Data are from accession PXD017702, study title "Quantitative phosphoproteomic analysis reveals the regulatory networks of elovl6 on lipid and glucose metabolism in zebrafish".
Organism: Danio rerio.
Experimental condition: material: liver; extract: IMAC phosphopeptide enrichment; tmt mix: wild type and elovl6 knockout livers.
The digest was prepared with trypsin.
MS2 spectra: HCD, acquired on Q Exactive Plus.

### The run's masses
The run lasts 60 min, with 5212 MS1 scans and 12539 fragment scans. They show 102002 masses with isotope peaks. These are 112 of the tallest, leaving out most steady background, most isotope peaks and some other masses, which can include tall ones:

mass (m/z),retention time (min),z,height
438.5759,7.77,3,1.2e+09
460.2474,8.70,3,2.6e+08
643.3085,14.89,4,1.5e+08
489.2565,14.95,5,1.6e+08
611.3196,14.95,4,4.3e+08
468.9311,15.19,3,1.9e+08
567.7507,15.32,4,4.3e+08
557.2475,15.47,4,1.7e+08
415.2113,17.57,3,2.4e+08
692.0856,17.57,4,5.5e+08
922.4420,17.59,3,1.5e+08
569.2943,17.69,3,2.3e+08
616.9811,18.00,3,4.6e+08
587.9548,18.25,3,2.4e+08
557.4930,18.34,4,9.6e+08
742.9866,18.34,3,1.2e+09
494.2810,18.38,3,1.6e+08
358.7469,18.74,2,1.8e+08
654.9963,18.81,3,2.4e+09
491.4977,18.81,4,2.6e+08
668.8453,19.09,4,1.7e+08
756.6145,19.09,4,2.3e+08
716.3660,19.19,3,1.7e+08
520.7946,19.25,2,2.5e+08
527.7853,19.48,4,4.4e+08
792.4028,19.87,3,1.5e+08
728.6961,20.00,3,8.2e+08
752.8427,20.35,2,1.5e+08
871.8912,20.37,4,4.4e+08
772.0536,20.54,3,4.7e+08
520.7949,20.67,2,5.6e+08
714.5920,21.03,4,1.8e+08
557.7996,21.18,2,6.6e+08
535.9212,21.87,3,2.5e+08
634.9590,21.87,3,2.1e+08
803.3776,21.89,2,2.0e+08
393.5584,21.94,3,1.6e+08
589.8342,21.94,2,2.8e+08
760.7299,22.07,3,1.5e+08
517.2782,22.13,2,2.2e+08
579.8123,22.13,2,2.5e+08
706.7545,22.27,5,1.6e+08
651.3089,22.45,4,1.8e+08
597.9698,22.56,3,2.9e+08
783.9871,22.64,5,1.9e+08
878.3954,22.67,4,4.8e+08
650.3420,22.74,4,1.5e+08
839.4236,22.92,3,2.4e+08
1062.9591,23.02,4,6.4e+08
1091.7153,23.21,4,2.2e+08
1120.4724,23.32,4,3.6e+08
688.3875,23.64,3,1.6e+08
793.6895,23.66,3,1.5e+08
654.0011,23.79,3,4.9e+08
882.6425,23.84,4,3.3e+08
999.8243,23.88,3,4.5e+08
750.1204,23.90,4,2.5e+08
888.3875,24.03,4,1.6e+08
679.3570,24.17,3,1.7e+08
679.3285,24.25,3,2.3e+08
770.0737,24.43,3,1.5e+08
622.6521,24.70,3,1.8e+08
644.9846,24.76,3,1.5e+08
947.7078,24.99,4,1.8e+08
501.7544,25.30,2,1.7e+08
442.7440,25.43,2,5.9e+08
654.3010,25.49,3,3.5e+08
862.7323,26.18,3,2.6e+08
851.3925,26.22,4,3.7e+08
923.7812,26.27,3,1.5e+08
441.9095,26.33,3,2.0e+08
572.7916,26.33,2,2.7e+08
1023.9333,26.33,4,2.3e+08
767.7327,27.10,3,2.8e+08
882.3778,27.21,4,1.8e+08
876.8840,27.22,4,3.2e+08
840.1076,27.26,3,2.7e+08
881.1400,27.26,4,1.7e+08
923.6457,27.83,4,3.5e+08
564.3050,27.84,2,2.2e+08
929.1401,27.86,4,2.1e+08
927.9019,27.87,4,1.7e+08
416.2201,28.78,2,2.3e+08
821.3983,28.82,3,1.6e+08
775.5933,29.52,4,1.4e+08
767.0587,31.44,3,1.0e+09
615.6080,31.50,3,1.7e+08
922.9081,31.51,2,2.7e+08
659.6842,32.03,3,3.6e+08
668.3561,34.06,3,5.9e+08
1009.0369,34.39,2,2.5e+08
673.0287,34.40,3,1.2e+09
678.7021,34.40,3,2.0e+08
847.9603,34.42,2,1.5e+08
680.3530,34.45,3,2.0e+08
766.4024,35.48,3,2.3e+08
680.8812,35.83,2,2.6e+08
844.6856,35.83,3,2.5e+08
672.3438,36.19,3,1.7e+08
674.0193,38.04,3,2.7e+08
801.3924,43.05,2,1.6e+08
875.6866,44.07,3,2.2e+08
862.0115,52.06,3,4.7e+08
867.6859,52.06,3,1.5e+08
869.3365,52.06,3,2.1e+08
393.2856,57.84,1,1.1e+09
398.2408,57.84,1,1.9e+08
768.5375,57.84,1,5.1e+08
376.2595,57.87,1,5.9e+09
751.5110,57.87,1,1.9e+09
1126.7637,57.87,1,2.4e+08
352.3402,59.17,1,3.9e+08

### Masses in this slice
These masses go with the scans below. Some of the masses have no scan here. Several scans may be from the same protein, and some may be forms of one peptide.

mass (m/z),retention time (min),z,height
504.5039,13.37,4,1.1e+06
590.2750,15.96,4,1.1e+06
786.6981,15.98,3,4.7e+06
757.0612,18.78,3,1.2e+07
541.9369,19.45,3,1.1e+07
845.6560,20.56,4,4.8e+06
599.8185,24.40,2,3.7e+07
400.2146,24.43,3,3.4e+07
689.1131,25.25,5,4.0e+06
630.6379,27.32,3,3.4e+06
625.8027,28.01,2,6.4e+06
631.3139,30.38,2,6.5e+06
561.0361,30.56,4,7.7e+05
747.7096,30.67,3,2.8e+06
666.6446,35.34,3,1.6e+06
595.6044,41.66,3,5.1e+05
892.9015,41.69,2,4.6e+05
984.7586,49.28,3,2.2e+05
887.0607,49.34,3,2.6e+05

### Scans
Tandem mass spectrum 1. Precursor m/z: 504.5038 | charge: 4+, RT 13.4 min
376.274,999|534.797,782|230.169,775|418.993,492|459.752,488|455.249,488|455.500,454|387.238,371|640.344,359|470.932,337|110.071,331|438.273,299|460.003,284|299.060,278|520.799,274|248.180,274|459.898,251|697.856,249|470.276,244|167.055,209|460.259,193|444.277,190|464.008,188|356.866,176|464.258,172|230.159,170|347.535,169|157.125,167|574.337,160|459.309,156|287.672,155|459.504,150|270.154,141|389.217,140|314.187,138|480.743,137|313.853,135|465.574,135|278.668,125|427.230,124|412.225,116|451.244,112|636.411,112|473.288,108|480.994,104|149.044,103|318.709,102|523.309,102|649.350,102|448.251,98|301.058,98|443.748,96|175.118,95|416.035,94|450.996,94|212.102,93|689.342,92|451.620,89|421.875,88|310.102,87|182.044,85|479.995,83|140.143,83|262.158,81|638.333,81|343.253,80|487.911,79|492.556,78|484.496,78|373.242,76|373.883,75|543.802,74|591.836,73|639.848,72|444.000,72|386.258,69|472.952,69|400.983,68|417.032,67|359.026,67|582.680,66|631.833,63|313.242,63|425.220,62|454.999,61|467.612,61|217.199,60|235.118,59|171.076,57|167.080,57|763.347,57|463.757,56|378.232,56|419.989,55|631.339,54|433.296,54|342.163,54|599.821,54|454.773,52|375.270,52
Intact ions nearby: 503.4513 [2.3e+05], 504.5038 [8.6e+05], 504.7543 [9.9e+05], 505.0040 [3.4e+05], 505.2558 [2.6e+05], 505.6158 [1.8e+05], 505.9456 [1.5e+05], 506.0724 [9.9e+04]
What it could be:
#1 (tmt)-LHRHPS(ph)EPNDM(ox)K(tmt) (prob. 0.99)
Source protein: Rho GTPase-activating protein 32 (arhgap32a, F1RDK4)
Fragment matches:
- imm(H), 110.071
- y2-CH4SO 2+, 230.159
- tag ion, 230.169
- y2 2+, 262.158
- b3 2+, 318.709
- b1, 343.253
- y1, 376.274
- b4-H2O 2+, 378.232
- b4 2+, 387.238
- b8 3+, 421.875
- y5 2+, 425.220
- y2-CH4SO, 459.309
- b6-H3PO4 2+, 470.276
- y2, 523.309
- b7-H3PO4 2+, 534.797
- y3-CH4SO, 574.337
- b3, 636.411
- y3, 638.333
- b9-H3PO4 2+, 640.344
- b10-H3PO4 2+, 697.856

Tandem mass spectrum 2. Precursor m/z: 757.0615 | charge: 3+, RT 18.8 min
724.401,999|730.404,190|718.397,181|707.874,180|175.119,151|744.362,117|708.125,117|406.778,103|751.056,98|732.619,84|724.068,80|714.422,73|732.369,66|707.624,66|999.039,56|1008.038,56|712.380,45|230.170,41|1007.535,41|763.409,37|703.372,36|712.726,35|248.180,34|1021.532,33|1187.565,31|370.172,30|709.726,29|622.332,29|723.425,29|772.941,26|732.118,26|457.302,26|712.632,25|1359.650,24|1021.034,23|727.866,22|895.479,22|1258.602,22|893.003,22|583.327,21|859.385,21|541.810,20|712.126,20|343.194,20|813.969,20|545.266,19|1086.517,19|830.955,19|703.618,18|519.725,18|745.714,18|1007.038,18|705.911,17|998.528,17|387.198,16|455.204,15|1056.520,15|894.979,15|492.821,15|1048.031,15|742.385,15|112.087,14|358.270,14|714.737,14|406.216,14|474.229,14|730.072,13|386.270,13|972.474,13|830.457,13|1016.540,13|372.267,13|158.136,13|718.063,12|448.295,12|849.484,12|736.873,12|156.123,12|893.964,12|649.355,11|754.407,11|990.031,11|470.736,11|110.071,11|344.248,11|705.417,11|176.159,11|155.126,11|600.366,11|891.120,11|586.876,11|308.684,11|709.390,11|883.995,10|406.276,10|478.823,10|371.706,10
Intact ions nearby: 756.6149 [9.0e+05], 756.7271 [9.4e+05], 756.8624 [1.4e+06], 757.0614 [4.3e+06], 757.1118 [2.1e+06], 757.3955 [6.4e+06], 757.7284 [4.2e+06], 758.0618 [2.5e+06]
What it could be:
#1 (tmt)-RK(tmt)S(ph)TATNLDAQASPDR (prob. 0.99)
Source protein: Phosphatidylinositol 4-kinase, catalytic, alpha b isoform X1 (pi4kab, A0AC58G8E3)
Fragment matches:
- imm(R-NH3), 112.087
- y1, 175.119
- tag ion, 230.170
- y3-NH3, 370.172
- b2 2+, 372.267
- b1, 386.270
- y3, 387.198
- b3-H3PO4 2+, 406.778
- b4-H3PO4 2+, 457.302
- y4, 474.229
- b5-H3PO4 2+, 492.821
- b5 2+, 541.810
- y5, 545.266
- b6-H2O 2+, 583.327
- b7-H3PO4 2+, 600.366
- b7 2+, 649.355
- b9-H3PO4 2+, 714.422
- parent-H3PO4 3+, 724.401
- y7, 744.362
- parent-H2O 3+, 751.056
- b9-H2O 2+, 754.407
- b9 2+, 763.409
- b11-H3PO4 2+, 813.969
- b12-H3PO4 2+, 849.484
- y8, 859.385
- b13-H3PO4 2+, 893.003
- y9, 972.474
- b15-H3PO4 2+, 999.039
- b15 2+, 1048.031
- y10, 1086.517
- y11, 1187.565
- y12, 1258.602
- y13, 1359.650

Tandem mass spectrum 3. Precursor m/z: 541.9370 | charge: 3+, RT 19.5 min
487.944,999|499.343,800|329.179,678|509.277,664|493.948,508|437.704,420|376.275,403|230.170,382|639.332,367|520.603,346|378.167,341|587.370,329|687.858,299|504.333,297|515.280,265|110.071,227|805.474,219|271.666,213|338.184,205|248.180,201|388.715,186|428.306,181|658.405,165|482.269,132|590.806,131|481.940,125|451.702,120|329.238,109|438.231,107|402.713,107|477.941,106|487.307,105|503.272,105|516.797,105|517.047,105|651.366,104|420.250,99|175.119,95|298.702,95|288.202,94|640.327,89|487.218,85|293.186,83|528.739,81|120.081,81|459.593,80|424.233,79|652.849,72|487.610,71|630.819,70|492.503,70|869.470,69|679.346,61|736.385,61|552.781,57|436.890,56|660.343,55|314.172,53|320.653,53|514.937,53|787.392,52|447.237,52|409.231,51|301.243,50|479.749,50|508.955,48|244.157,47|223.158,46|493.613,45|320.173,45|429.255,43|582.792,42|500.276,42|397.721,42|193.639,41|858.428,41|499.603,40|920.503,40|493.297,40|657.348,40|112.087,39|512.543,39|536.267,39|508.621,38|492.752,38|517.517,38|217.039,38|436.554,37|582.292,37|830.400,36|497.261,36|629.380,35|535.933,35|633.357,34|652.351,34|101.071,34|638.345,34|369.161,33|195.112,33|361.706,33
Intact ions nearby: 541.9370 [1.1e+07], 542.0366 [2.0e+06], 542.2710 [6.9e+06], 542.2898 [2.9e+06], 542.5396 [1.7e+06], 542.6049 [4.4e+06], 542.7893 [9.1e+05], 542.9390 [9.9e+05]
What it could be:
#1 (tmt)-RSS(ph)DFAM(ox)QK(tmt) (prob. 0.70)
#2 (tmt)-RS(ph)SDFAM(ox)QK(tmt) (prob. 0.25)
Source protein: PDZ and LIM domain protein 2 (pdlim2, A0A8M3AVD9)
Fragment matches, taking the likeliest candidate:
- imm(Q), 101.071
- imm(R-NH3), 112.087
- imm(F), 120.081
- b1 2+, 193.639
- tag ion, 230.170
- y2-NH3 2+, 244.157
- b3-H3PO4 2+, 271.666
- b3 2+, 320.653
- b4-H3PO4 2+, 329.179
- y4 2+, 361.706
- b4-H2O 2+, 369.161
- y1, 376.275
- b4 2+, 378.167
- b5-H3PO4 2+, 402.713
- b6-H3PO4 2+, 438.231
- b5 2+, 451.702
- b6 2+, 487.218
- y2-NH3, 487.307
- y6 2+, 492.752
- y2, 504.333
- parent-H3PO4 3+, 509.277
- parent-CH4SO 3+, 520.603
- parent-H2O 3+, 535.933
- parent-H2O 3+ isotope, 536.267
- y3-CH4SO, 587.370
- y3-H2O, 633.357
- y3, 651.366
- b4-H3PO4, 657.348
- y4-CH4SO, 658.405
- y5-CH4SO, 805.474
- y5, 869.470
- y6-CH4SO, 920.503

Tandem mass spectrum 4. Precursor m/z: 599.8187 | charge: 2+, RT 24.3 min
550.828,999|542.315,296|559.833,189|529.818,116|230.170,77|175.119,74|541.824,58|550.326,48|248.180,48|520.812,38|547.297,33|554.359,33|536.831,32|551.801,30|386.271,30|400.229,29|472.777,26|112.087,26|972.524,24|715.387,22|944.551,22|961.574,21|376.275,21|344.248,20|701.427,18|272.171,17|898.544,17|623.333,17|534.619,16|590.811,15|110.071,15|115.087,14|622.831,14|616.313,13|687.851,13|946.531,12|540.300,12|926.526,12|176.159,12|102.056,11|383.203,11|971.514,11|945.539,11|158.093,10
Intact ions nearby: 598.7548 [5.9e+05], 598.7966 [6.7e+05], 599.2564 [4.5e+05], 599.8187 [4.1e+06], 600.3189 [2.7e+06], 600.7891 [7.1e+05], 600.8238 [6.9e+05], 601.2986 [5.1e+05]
What it could be:
#1 (tmt)-RVS(ph)FPGAR (prob. 0.99)
Source protein: Protein-L-isoaspartate O-methyltransferase domain-containing protein 2 (pcmtd2b, E7F846)
Fragment matches:
- imm(R-NH3), 112.087
- y1-NH3, 158.093
- y1, 175.119
- tag ion, 230.170
- y4-NH3, 383.203
- b1, 386.271
- y4, 400.229
- y5, 547.297
- parent-H3PO4 2+, 550.828
- b3-H3PO4, 554.359
- parent-H2O 2+, 590.811
- y6-H3PO4, 616.313
- b4-H3PO4, 701.427
- y7-H3PO4, 715.387
- b7-H3PO4, 926.526

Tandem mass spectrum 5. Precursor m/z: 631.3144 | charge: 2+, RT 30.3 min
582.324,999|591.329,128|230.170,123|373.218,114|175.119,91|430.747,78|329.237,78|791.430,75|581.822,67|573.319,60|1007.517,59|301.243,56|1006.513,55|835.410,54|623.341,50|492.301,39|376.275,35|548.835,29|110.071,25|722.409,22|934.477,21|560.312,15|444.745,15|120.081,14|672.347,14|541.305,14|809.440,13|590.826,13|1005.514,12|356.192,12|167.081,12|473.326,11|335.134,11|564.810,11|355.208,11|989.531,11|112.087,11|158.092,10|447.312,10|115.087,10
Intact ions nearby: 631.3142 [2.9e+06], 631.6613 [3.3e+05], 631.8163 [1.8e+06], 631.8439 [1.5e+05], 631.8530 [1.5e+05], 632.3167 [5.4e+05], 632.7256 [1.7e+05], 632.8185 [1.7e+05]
What it could be:
#1 (tmt)-VYMVS(ph)PTR (prob. 0.99)
Source protein: Mitotic interactor and substrate of PLK1 isoform X1 (misp, A0A0R4IHS7)
Fragment matches:
- imm(R-NH3), 112.087
- y1-NH3, 158.092
- y1, 175.119
- tag ion, 230.170
- a1, 301.243
- b1, 329.237
- y3-H2O, 355.208
- y3-NH3, 356.192
- y3, 373.218
- b2, 492.301
- y5-H3PO4, 541.305
- parent-H3PO4 2+, 582.324
- b3, 623.341
- y6-H3PO4, 672.347
- b4, 722.409
- b5-H3PO4, 791.430
- y7-H3PO4, 835.410
- b7-H3PO4, 989.531

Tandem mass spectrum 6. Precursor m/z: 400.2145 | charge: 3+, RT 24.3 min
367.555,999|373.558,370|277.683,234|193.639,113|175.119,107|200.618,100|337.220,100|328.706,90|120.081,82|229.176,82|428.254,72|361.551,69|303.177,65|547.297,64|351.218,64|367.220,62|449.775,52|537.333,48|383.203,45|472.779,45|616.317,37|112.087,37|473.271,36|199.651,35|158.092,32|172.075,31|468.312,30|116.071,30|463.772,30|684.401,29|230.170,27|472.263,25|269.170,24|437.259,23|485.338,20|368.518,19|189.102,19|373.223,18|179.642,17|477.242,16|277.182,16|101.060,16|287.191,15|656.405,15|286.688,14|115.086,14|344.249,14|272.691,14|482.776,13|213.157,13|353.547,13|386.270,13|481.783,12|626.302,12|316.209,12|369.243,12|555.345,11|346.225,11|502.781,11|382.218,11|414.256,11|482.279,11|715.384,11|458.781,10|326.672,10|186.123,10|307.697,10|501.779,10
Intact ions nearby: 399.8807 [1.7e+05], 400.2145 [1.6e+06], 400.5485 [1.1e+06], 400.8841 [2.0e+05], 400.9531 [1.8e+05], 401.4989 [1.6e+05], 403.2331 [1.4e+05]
The same neutral mass as scan 4, in a different charge state and at about the same time. The peaks in common include that scan's b1, y1 and y5.
What it could be:
#1 (tmt)-RVS(ph)FPGAR (prob. 0.99)
Source protein: Protein-L-isoaspartate O-methyltransferase domain-containing protein 2 (pcmtd2b, E7F846)
Fragment matches:
- imm(R-NH3), 112.087
- imm(F), 120.081
- y1-NH3, 158.092
- y1, 175.119
- b1 2+, 193.639
- y4 2+, 200.618
- tag ion, 230.170
- b3-H3PO4 2+, 277.683
- y3, 303.177
- b3 2+, 326.672
- b4-H3PO4 2+, 351.218
- parent-H3PO4 3+, 367.555
- y4-H2O, 382.218
- y4-NH3, 383.203
- b1, 386.270
- b6-H3PO4 2+, 428.254
- b7-H3PO4 2+, 463.772
- b2-NH3, 468.312
- b6 2+, 477.242
- b2, 485.338
- y5, 547.297
- y6-H3PO4, 616.317
- y7-H3PO4, 715.384

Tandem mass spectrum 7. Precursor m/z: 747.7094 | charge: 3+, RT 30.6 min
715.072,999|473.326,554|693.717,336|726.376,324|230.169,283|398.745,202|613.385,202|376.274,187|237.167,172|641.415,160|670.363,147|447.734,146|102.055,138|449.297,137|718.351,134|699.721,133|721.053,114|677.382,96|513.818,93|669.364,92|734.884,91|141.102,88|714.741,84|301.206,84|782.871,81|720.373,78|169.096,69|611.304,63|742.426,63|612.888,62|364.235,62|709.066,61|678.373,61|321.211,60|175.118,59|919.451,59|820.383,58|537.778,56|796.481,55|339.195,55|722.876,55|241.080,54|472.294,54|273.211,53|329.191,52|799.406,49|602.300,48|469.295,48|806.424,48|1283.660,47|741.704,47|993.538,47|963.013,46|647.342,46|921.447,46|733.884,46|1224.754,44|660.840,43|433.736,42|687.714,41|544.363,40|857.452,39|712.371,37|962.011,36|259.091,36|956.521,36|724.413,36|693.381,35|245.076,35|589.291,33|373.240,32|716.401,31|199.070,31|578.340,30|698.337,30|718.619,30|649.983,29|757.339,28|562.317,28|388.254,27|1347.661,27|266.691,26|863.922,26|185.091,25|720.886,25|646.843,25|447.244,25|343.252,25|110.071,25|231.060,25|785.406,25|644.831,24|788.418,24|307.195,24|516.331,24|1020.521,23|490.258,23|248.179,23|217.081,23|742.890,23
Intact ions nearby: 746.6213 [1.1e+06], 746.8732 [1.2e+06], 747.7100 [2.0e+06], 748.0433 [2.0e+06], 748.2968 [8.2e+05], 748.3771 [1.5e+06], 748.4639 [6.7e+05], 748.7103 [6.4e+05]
What it could be:
#1 (tmt)-LEVRS(ph)PTEVDEPGM(ox)K(tmt) (prob. 0.90)
Source protein: [histone H3]-lysine(36) N-trimethyltransferase (setd2, F1QJI9)
Fragment matches:
- imm(E), 102.055
- tag ion, 230.169
- y4-CH4SO 2+, 307.195
- y4 2+, 339.195
- b1, 343.252
- b4 2+, 364.235
- y1, 376.274
- b5-H3PO4 2+, 398.745
- b5 2+, 447.734
- b2, 472.294
- y3-CH4SO, 516.331
- b7-H2O 2+, 537.778
- b8-H3PO4 2+, 562.317
- b8-H2O 2+, 602.300
- b8 2+, 611.304
- y4-CH4SO, 613.385
- b9 2+, 660.840
- b10-H3PO4 2+, 669.364
- y4, 677.382
- b10 2+, 718.351
- parent-CH4SO 3+, 726.376
- b11-H3PO4 2+, 733.884
- parent-H2O 3+, 741.704
- y5-CH4SO, 742.426
- b11 2+, 782.871
- y5-H2O, 788.418
- b5-H3PO4, 796.481
- y5, 806.424
- y6-CH4SO, 857.452
- y6, 921.447
- y7-CH4SO, 956.521
- y7, 1020.521
- y10-CH4SO, 1283.660
- y10, 1347.661

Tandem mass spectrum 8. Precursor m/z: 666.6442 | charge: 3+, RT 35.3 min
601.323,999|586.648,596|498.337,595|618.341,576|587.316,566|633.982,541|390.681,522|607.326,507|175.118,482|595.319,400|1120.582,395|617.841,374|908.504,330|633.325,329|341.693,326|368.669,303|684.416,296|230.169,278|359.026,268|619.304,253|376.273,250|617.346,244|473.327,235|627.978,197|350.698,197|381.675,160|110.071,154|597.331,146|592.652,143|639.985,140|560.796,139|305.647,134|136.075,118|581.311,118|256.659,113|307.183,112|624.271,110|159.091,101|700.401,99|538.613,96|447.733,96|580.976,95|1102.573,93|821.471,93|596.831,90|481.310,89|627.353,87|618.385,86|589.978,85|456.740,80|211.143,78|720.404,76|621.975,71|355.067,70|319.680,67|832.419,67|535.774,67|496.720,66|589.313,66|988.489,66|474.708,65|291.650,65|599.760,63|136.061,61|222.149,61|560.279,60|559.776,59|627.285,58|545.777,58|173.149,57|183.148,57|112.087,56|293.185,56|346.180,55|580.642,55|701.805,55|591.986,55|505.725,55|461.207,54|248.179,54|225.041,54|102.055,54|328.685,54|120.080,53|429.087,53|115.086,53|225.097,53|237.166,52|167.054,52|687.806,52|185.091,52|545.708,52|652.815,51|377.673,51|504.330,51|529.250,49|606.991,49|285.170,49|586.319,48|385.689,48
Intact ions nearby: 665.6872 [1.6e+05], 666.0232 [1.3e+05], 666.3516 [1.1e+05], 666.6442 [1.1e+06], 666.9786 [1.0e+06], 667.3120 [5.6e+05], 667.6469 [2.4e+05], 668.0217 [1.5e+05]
What it could be:
#1 (tmt)-GRS(ph)TS(ph)PDSHWPLLR (prob. 0.98)
Source protein: choline-phosphate cytidylyltransferase (pcyt1bb, A0A0R4IKK6)
Fragment matches:
- imm(H), 110.071
- imm(R-NH3), 112.087
- imm(W), 159.091
- y1, 175.118
- b2 2+, 222.149
- tag ion, 230.169
- b3-H3PO4 2+, 256.659
- b3 2+, 305.647
- b4-H3PO4 2+, 307.183
- b5-H3PO4 2+, 390.681
- y4-NH3, 481.310
- b7-H3PO4 2+, 496.720
- y4, 498.337
- b7 2+, 545.708
- y9 2+, 560.796
- parent-H3PO4 3+, 633.982
- y5, 684.416
- b10-H3PO4 2+, 701.805
- y6, 821.471
- y7, 908.504
- y9-H2O, 1102.573
- y9, 1120.582

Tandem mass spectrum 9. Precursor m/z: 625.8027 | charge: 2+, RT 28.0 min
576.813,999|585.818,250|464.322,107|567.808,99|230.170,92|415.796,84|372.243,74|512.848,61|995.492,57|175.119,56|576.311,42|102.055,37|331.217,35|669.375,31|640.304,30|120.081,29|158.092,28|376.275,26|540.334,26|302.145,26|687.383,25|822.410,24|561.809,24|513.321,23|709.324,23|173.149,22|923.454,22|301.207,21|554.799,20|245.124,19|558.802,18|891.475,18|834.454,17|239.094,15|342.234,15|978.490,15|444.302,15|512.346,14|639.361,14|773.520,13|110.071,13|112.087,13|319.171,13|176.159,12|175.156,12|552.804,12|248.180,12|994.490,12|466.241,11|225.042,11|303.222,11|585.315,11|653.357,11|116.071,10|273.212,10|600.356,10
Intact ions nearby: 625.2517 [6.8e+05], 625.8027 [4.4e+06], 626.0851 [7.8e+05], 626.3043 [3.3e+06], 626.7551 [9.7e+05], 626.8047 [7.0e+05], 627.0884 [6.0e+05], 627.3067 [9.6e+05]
What it could be:
#1 (tmt)-TLS(ph)SSFGSR (prob. 0.98)
Source protein: Alpha-protein kinase 1 isoform X1 (alpk1, A0AC58G2D1)
Fragment matches:
- imm(R-NH3), 112.087
- imm(F), 120.081
- y1-NH3, 158.092
- y1, 175.119
- tag ion, 230.170
- y2-NH3, 245.124
- y3-NH3, 302.145
- a1, 303.222
- y3, 319.171
- b1, 331.217
- b2, 444.302
- y4, 466.241
- b3-H3PO4, 513.321
- parent-H3PO4 2+, 576.813
- b4-H3PO4, 600.356
- y6, 640.304
- b5-H3PO4, 687.383
- y7-H3PO4, 709.324
- y8-H3PO4, 822.410
- b6-H3PO4, 834.454
- b7-H3PO4, 891.475

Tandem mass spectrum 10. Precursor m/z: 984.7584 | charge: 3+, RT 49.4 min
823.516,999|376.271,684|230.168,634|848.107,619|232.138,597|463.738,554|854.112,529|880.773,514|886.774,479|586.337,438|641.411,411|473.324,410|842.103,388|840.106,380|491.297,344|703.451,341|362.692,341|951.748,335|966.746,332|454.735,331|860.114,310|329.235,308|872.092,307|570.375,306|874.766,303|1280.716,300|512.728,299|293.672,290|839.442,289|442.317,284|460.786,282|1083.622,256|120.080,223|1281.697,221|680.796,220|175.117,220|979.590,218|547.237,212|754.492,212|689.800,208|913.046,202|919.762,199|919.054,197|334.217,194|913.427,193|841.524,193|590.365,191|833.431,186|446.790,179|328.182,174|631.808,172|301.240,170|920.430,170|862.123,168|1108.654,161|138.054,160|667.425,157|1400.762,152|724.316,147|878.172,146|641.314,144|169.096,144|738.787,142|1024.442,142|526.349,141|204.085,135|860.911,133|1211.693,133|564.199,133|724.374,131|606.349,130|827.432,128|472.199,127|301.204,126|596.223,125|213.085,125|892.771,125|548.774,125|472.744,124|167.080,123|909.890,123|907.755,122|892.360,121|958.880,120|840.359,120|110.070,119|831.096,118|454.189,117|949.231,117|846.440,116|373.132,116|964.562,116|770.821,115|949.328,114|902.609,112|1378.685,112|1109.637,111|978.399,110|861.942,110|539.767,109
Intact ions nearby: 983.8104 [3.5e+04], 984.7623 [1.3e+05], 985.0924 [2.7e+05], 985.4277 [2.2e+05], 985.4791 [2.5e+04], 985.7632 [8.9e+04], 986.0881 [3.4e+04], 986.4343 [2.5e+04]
What it could be:
#1 (tmt)-VLQALS(ph)PYQS(ph)PSTS(ph)PSS(ph)SPTRGR (prob. 0.50)
#2 (tmt)-VLQALSPY(ph)QS(ph)PSTS(ph)PSSS(ph)PTRGR (prob. 0.45)
Source protein: choline-phosphate cytidylyltransferase (pcyt1bb, A0A0R4IKK6)
Fragment matches, taking the likeliest candidate:
- y1, 175.117
- tag ion, 230.168
- y2, 232.138
- y5 2+, 293.672
- a1, 301.240
- y6-H2O 2+, 328.182
- b1, 329.235
- b2, 442.317
- y9-H3PO4 2+, 463.738
- y9 2+, 512.728
- y10-H3PO4 2+, 547.237
- b3, 570.375
- y5, 586.337
- y10 2+, 596.223
- b4, 641.411
- y13-H3PO4 2+, 689.800
- y13 2+, 738.787
- b5, 754.492
- b6-H3PO4, 823.516
- y7, 840.359
- y9, 1024.442
- b8-H3PO4, 1083.622
- b9-H3PO4, 1211.693
- b10-H3PO4, 1378.685

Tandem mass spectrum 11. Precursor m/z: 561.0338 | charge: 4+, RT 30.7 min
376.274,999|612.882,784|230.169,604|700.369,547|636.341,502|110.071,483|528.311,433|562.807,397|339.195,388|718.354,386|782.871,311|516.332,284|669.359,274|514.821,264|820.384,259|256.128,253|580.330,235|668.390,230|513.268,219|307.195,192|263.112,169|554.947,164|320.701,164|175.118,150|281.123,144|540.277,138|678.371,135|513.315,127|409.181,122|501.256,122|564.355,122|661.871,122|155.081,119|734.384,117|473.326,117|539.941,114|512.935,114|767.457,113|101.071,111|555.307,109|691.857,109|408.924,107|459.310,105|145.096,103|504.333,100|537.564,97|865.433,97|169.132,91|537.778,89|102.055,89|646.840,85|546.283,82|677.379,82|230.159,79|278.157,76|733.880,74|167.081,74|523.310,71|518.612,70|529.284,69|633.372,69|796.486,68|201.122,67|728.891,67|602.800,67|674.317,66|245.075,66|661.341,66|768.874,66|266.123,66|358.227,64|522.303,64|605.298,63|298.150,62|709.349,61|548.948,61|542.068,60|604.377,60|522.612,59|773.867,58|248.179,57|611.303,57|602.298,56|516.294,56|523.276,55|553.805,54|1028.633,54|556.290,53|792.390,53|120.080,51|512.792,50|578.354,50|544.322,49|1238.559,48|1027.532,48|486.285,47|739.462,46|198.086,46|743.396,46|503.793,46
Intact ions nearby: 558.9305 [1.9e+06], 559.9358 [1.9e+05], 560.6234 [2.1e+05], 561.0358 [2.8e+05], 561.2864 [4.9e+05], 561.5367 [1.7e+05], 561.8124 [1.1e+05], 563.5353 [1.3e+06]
The same neutral mass as scan 7, in a different charge state and at about the same time. The peaks in common include scan 7's b8 2+, b10 2+, b11 2+, y1, y4 and y4 2+.
What it could be:
#1 (tmt)-LEVRS(ph)PTEVDEPGM(ox)K(tmt) (prob. 0.85)
#2 (tmt)-LEVRSPT(ph)EVDEPGM(ox)K(tmt) (prob. 0.05)
Source protein: [histone H3]-lysine(36) N-trimethyltransferase (setd2, F1QJI9)
Fragment matches, taking the likeliest candidate:
- imm(E), 102.055
- tag ion, 230.169
- y4-CH4SO 2+, 307.195
- y4 2+, 339.195
- y1, 376.274
- y2-CH4SO, 459.310
- y3-CH4SO, 516.332
- y2, 523.310
- b7-H2O 2+, 537.778
- y3, 580.330
- b8-H2O 2+, 602.298
- b8-NH3 2+, 602.800
- b8 2+, 611.303
- b10-H3PO4 2+, 669.359
- y4, 677.379
- b10-H2O 2+, 709.349
- b10 2+, 718.354
- b11-H3PO4 2+, 733.880
- b11-H3PO4 2+ isotope, 734.384
- b11-H2O 2+, 773.867
- b11 2+, 782.871
- b5-H3PO4, 796.486

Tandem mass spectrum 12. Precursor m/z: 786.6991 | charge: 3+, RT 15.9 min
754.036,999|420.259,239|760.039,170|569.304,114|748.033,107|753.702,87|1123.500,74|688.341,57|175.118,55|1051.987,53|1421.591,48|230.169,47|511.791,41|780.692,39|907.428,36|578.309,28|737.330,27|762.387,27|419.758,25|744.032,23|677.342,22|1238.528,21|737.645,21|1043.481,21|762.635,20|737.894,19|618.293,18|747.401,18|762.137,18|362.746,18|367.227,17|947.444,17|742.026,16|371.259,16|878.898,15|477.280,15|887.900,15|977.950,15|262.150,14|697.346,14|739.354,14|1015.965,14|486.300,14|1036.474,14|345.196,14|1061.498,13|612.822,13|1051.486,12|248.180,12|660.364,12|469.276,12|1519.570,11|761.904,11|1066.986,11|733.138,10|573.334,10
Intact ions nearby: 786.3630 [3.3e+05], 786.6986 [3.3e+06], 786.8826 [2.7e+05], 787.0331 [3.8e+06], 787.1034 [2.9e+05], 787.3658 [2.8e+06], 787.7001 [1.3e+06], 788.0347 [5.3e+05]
What it could be:
#1 (tmt)-HK(tmt)DGGS(ph)DSEC(cam)SSSPTLR (prob. 0.99)
Source protein: Bromodomain and PHD finger-containing protein 3 (brpf3b, F6P390)
Fragment matches:
- y1, 175.118
- tag ion, 230.169
- b2 2+, 362.746
- b1, 367.227
- b3 2+, 420.259
- y4-NH3, 469.276
- b5 2+, 477.280
- y4, 486.300
- b6-H3PO4 2+, 511.791
- b7-H3PO4 2+, 569.304
- y5, 573.334
- b8-H3PO4 2+, 612.822
- b7 2+, 618.293
- y6, 660.364
- b9-H3PO4 2+, 677.342
- y7, 747.401
- parent-H3PO4 3+, 754.036
- parent-H2O 3+, 780.692
- b13-H3PO4 2+, 887.900
- y8, 907.428
- y16-H3PO4 2+, 947.444
- y9, 1036.474
- y10, 1123.500
- y11, 1238.528
- y14-H3PO4, 1421.591
- y14, 1519.570

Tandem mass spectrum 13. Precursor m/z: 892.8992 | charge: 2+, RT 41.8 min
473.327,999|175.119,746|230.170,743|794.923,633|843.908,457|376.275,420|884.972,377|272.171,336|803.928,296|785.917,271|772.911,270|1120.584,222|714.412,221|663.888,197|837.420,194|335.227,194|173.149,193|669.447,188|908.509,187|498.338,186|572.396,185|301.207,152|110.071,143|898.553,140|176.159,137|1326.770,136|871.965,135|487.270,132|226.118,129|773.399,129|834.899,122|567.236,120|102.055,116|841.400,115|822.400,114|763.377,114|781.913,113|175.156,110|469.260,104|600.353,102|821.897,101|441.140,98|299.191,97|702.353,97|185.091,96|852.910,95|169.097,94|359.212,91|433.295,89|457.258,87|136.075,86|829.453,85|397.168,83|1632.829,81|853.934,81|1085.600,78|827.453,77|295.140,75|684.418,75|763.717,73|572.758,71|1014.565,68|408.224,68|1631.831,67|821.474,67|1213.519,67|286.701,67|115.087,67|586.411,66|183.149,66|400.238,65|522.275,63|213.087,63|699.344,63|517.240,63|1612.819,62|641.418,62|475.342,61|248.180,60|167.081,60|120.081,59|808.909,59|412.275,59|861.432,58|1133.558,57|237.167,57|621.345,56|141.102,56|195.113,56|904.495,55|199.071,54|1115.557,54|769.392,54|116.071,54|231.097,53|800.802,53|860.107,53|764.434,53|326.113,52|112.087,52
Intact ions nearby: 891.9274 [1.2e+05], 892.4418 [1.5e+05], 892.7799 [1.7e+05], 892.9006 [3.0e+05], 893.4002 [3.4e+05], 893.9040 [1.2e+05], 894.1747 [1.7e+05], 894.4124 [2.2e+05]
Against scan 8, this peptide measures about 213.13 Da lighter. Recurring here: that scan's y1, y4, y5, y6, y7 and y9.
What it could be:
#1 (tmt)-S(ph)TS(ph)PDSHWPLLR (prob. 0.95)
Source protein: choline-phosphate cytidylyltransferase (pcyt1bb, A0A0R4IKK6)
Fragment matches:
- imm(H), 110.071
- imm(R-NH3), 112.087
- y1, 175.119
- tag ion, 230.170
- b1, 397.168
- b2-H3PO4, 400.238
- y4, 498.338
- b3-H3PO4, 567.236
- y5, 684.418
- y6, 821.474
- parent-H3PO4 2+, 843.908
- y7, 908.509
- y9, 1120.584

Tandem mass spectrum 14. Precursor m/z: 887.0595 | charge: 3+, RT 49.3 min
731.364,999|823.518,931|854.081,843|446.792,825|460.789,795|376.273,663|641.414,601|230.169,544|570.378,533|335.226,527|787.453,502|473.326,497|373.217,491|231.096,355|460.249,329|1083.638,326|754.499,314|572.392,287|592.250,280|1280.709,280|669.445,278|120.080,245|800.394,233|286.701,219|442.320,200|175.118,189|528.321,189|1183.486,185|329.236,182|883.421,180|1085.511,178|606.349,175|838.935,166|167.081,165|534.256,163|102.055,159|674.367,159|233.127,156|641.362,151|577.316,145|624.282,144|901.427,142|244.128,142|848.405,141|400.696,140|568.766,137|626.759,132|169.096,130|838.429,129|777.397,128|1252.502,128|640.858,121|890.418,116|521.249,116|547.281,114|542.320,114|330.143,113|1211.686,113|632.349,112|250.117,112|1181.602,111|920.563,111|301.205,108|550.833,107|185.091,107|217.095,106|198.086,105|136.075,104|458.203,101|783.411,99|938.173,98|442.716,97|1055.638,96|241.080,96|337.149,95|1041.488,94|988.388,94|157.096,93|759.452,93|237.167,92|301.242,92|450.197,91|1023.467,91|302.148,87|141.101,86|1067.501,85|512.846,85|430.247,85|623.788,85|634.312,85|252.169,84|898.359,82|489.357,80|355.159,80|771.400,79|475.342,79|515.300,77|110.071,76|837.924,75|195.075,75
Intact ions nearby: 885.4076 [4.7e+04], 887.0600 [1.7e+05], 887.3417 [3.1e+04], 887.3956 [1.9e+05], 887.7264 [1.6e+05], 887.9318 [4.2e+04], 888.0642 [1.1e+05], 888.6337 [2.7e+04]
What it could be:
#1 (tmt)-VLQALS(ph)PYQS(ph)PSTS(ph)PSSSPTR (prob. 0.98)
Source protein: choline-phosphate cytidylyltransferase (pcyt1bb, A0A0R4IKK6)
Fragment matches:
- imm(Y), 136.075
- y1, 175.118
- tag ion, 230.169
- a1, 301.242
- b1, 329.236
- y3, 373.217
- y8-H3PO4 2+, 400.696
- b2, 442.320
- y4, 460.249
- y5, 547.281
- b3, 570.378
- y11 2+, 592.250
- y12-H3PO4 2+, 626.759
- y6, 634.312
- b4, 641.414
- y7, 731.364
- b5, 754.499
- b6-H3PO4, 823.518
- y8, 898.359
- y9-H3PO4, 901.427
- b7-H3PO4, 920.563
- b8-H3PO4, 1083.638
- y11-H3PO4, 1085.511
- b8, 1181.602
- y11, 1183.486
- b9-H3PO4, 1211.686
- y12-H3PO4, 1252.502

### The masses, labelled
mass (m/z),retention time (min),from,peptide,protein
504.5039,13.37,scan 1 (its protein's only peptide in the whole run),(tmt)-LHRHPS(ph)EPNDM(ox)K(tmt),arhgap32a (rests on one peptide)
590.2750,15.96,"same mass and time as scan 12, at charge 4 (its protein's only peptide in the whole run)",(tmt)-HK(tmt)DGGS(ph)DSEC(cam)SSSPTLR,brpf3b (rests on one peptide)
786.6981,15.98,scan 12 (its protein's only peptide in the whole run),(tmt)-HK(tmt)DGGS(ph)DSEC(cam)SSSPTLR,brpf3b (rests on one peptide)
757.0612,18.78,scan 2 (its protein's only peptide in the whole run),(tmt)-RK(tmt)S(ph)TATNLDAQASPDR,pi4kab (rests on one peptide)
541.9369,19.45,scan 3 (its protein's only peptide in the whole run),(tmt)-RSS(ph)DFAM(ox)QK(tmt) (site uncertain),pdlim2 (rests on one peptide)
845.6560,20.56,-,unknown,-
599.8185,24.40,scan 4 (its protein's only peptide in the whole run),(tmt)-RVS(ph)FPGAR,pcmtd2b (rests on one peptide)
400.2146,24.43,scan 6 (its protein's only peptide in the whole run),(tmt)-RVS(ph)FPGAR,pcmtd2b (rests on one peptide)
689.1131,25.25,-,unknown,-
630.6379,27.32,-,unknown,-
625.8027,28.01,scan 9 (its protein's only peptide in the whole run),(tmt)-TLS(ph)SSFGSR,alpk1 (rests on one peptide)
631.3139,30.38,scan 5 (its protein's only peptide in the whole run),(tmt)-VYMVS(ph)PTR,misp (rests on one peptide)
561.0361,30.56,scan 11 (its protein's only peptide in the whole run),(tmt)-LEVRS(ph)PTEVDEPGM(ox)K(tmt) (site uncertain),setd2 (rests on one peptide)
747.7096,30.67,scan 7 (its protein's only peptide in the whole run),(tmt)-LEVRS(ph)PTEVDEPGM(ox)K(tmt),setd2 (rests on one peptide)
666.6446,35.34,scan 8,(tmt)-GRS(ph)TS(ph)PDSHWPLLR,pcyt1bb
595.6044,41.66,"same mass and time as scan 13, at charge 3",(tmt)-S(ph)TS(ph)PDSHWPLLR,pcyt1bb
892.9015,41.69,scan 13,(tmt)-S(ph)TS(ph)PDSHWPLLR,pcyt1bb
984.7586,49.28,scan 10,(tmt)-VLQALS(ph)PYQS(ph)PSTS(ph)PSS(ph)SPTRGR (site uncertain),pcyt1bb
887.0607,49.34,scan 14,(tmt)-VLQALS(ph)PYQS(ph)PSTS(ph)PSSSPTR,pcyt1bb

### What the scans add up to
- Scans 8, 10, 13 and 14: 4 peptides of choline-phosphate cytidylyltransferase (pcyt1bb, A0A0R4IKK6). These scans cover residues 304-338 of its 359 residues.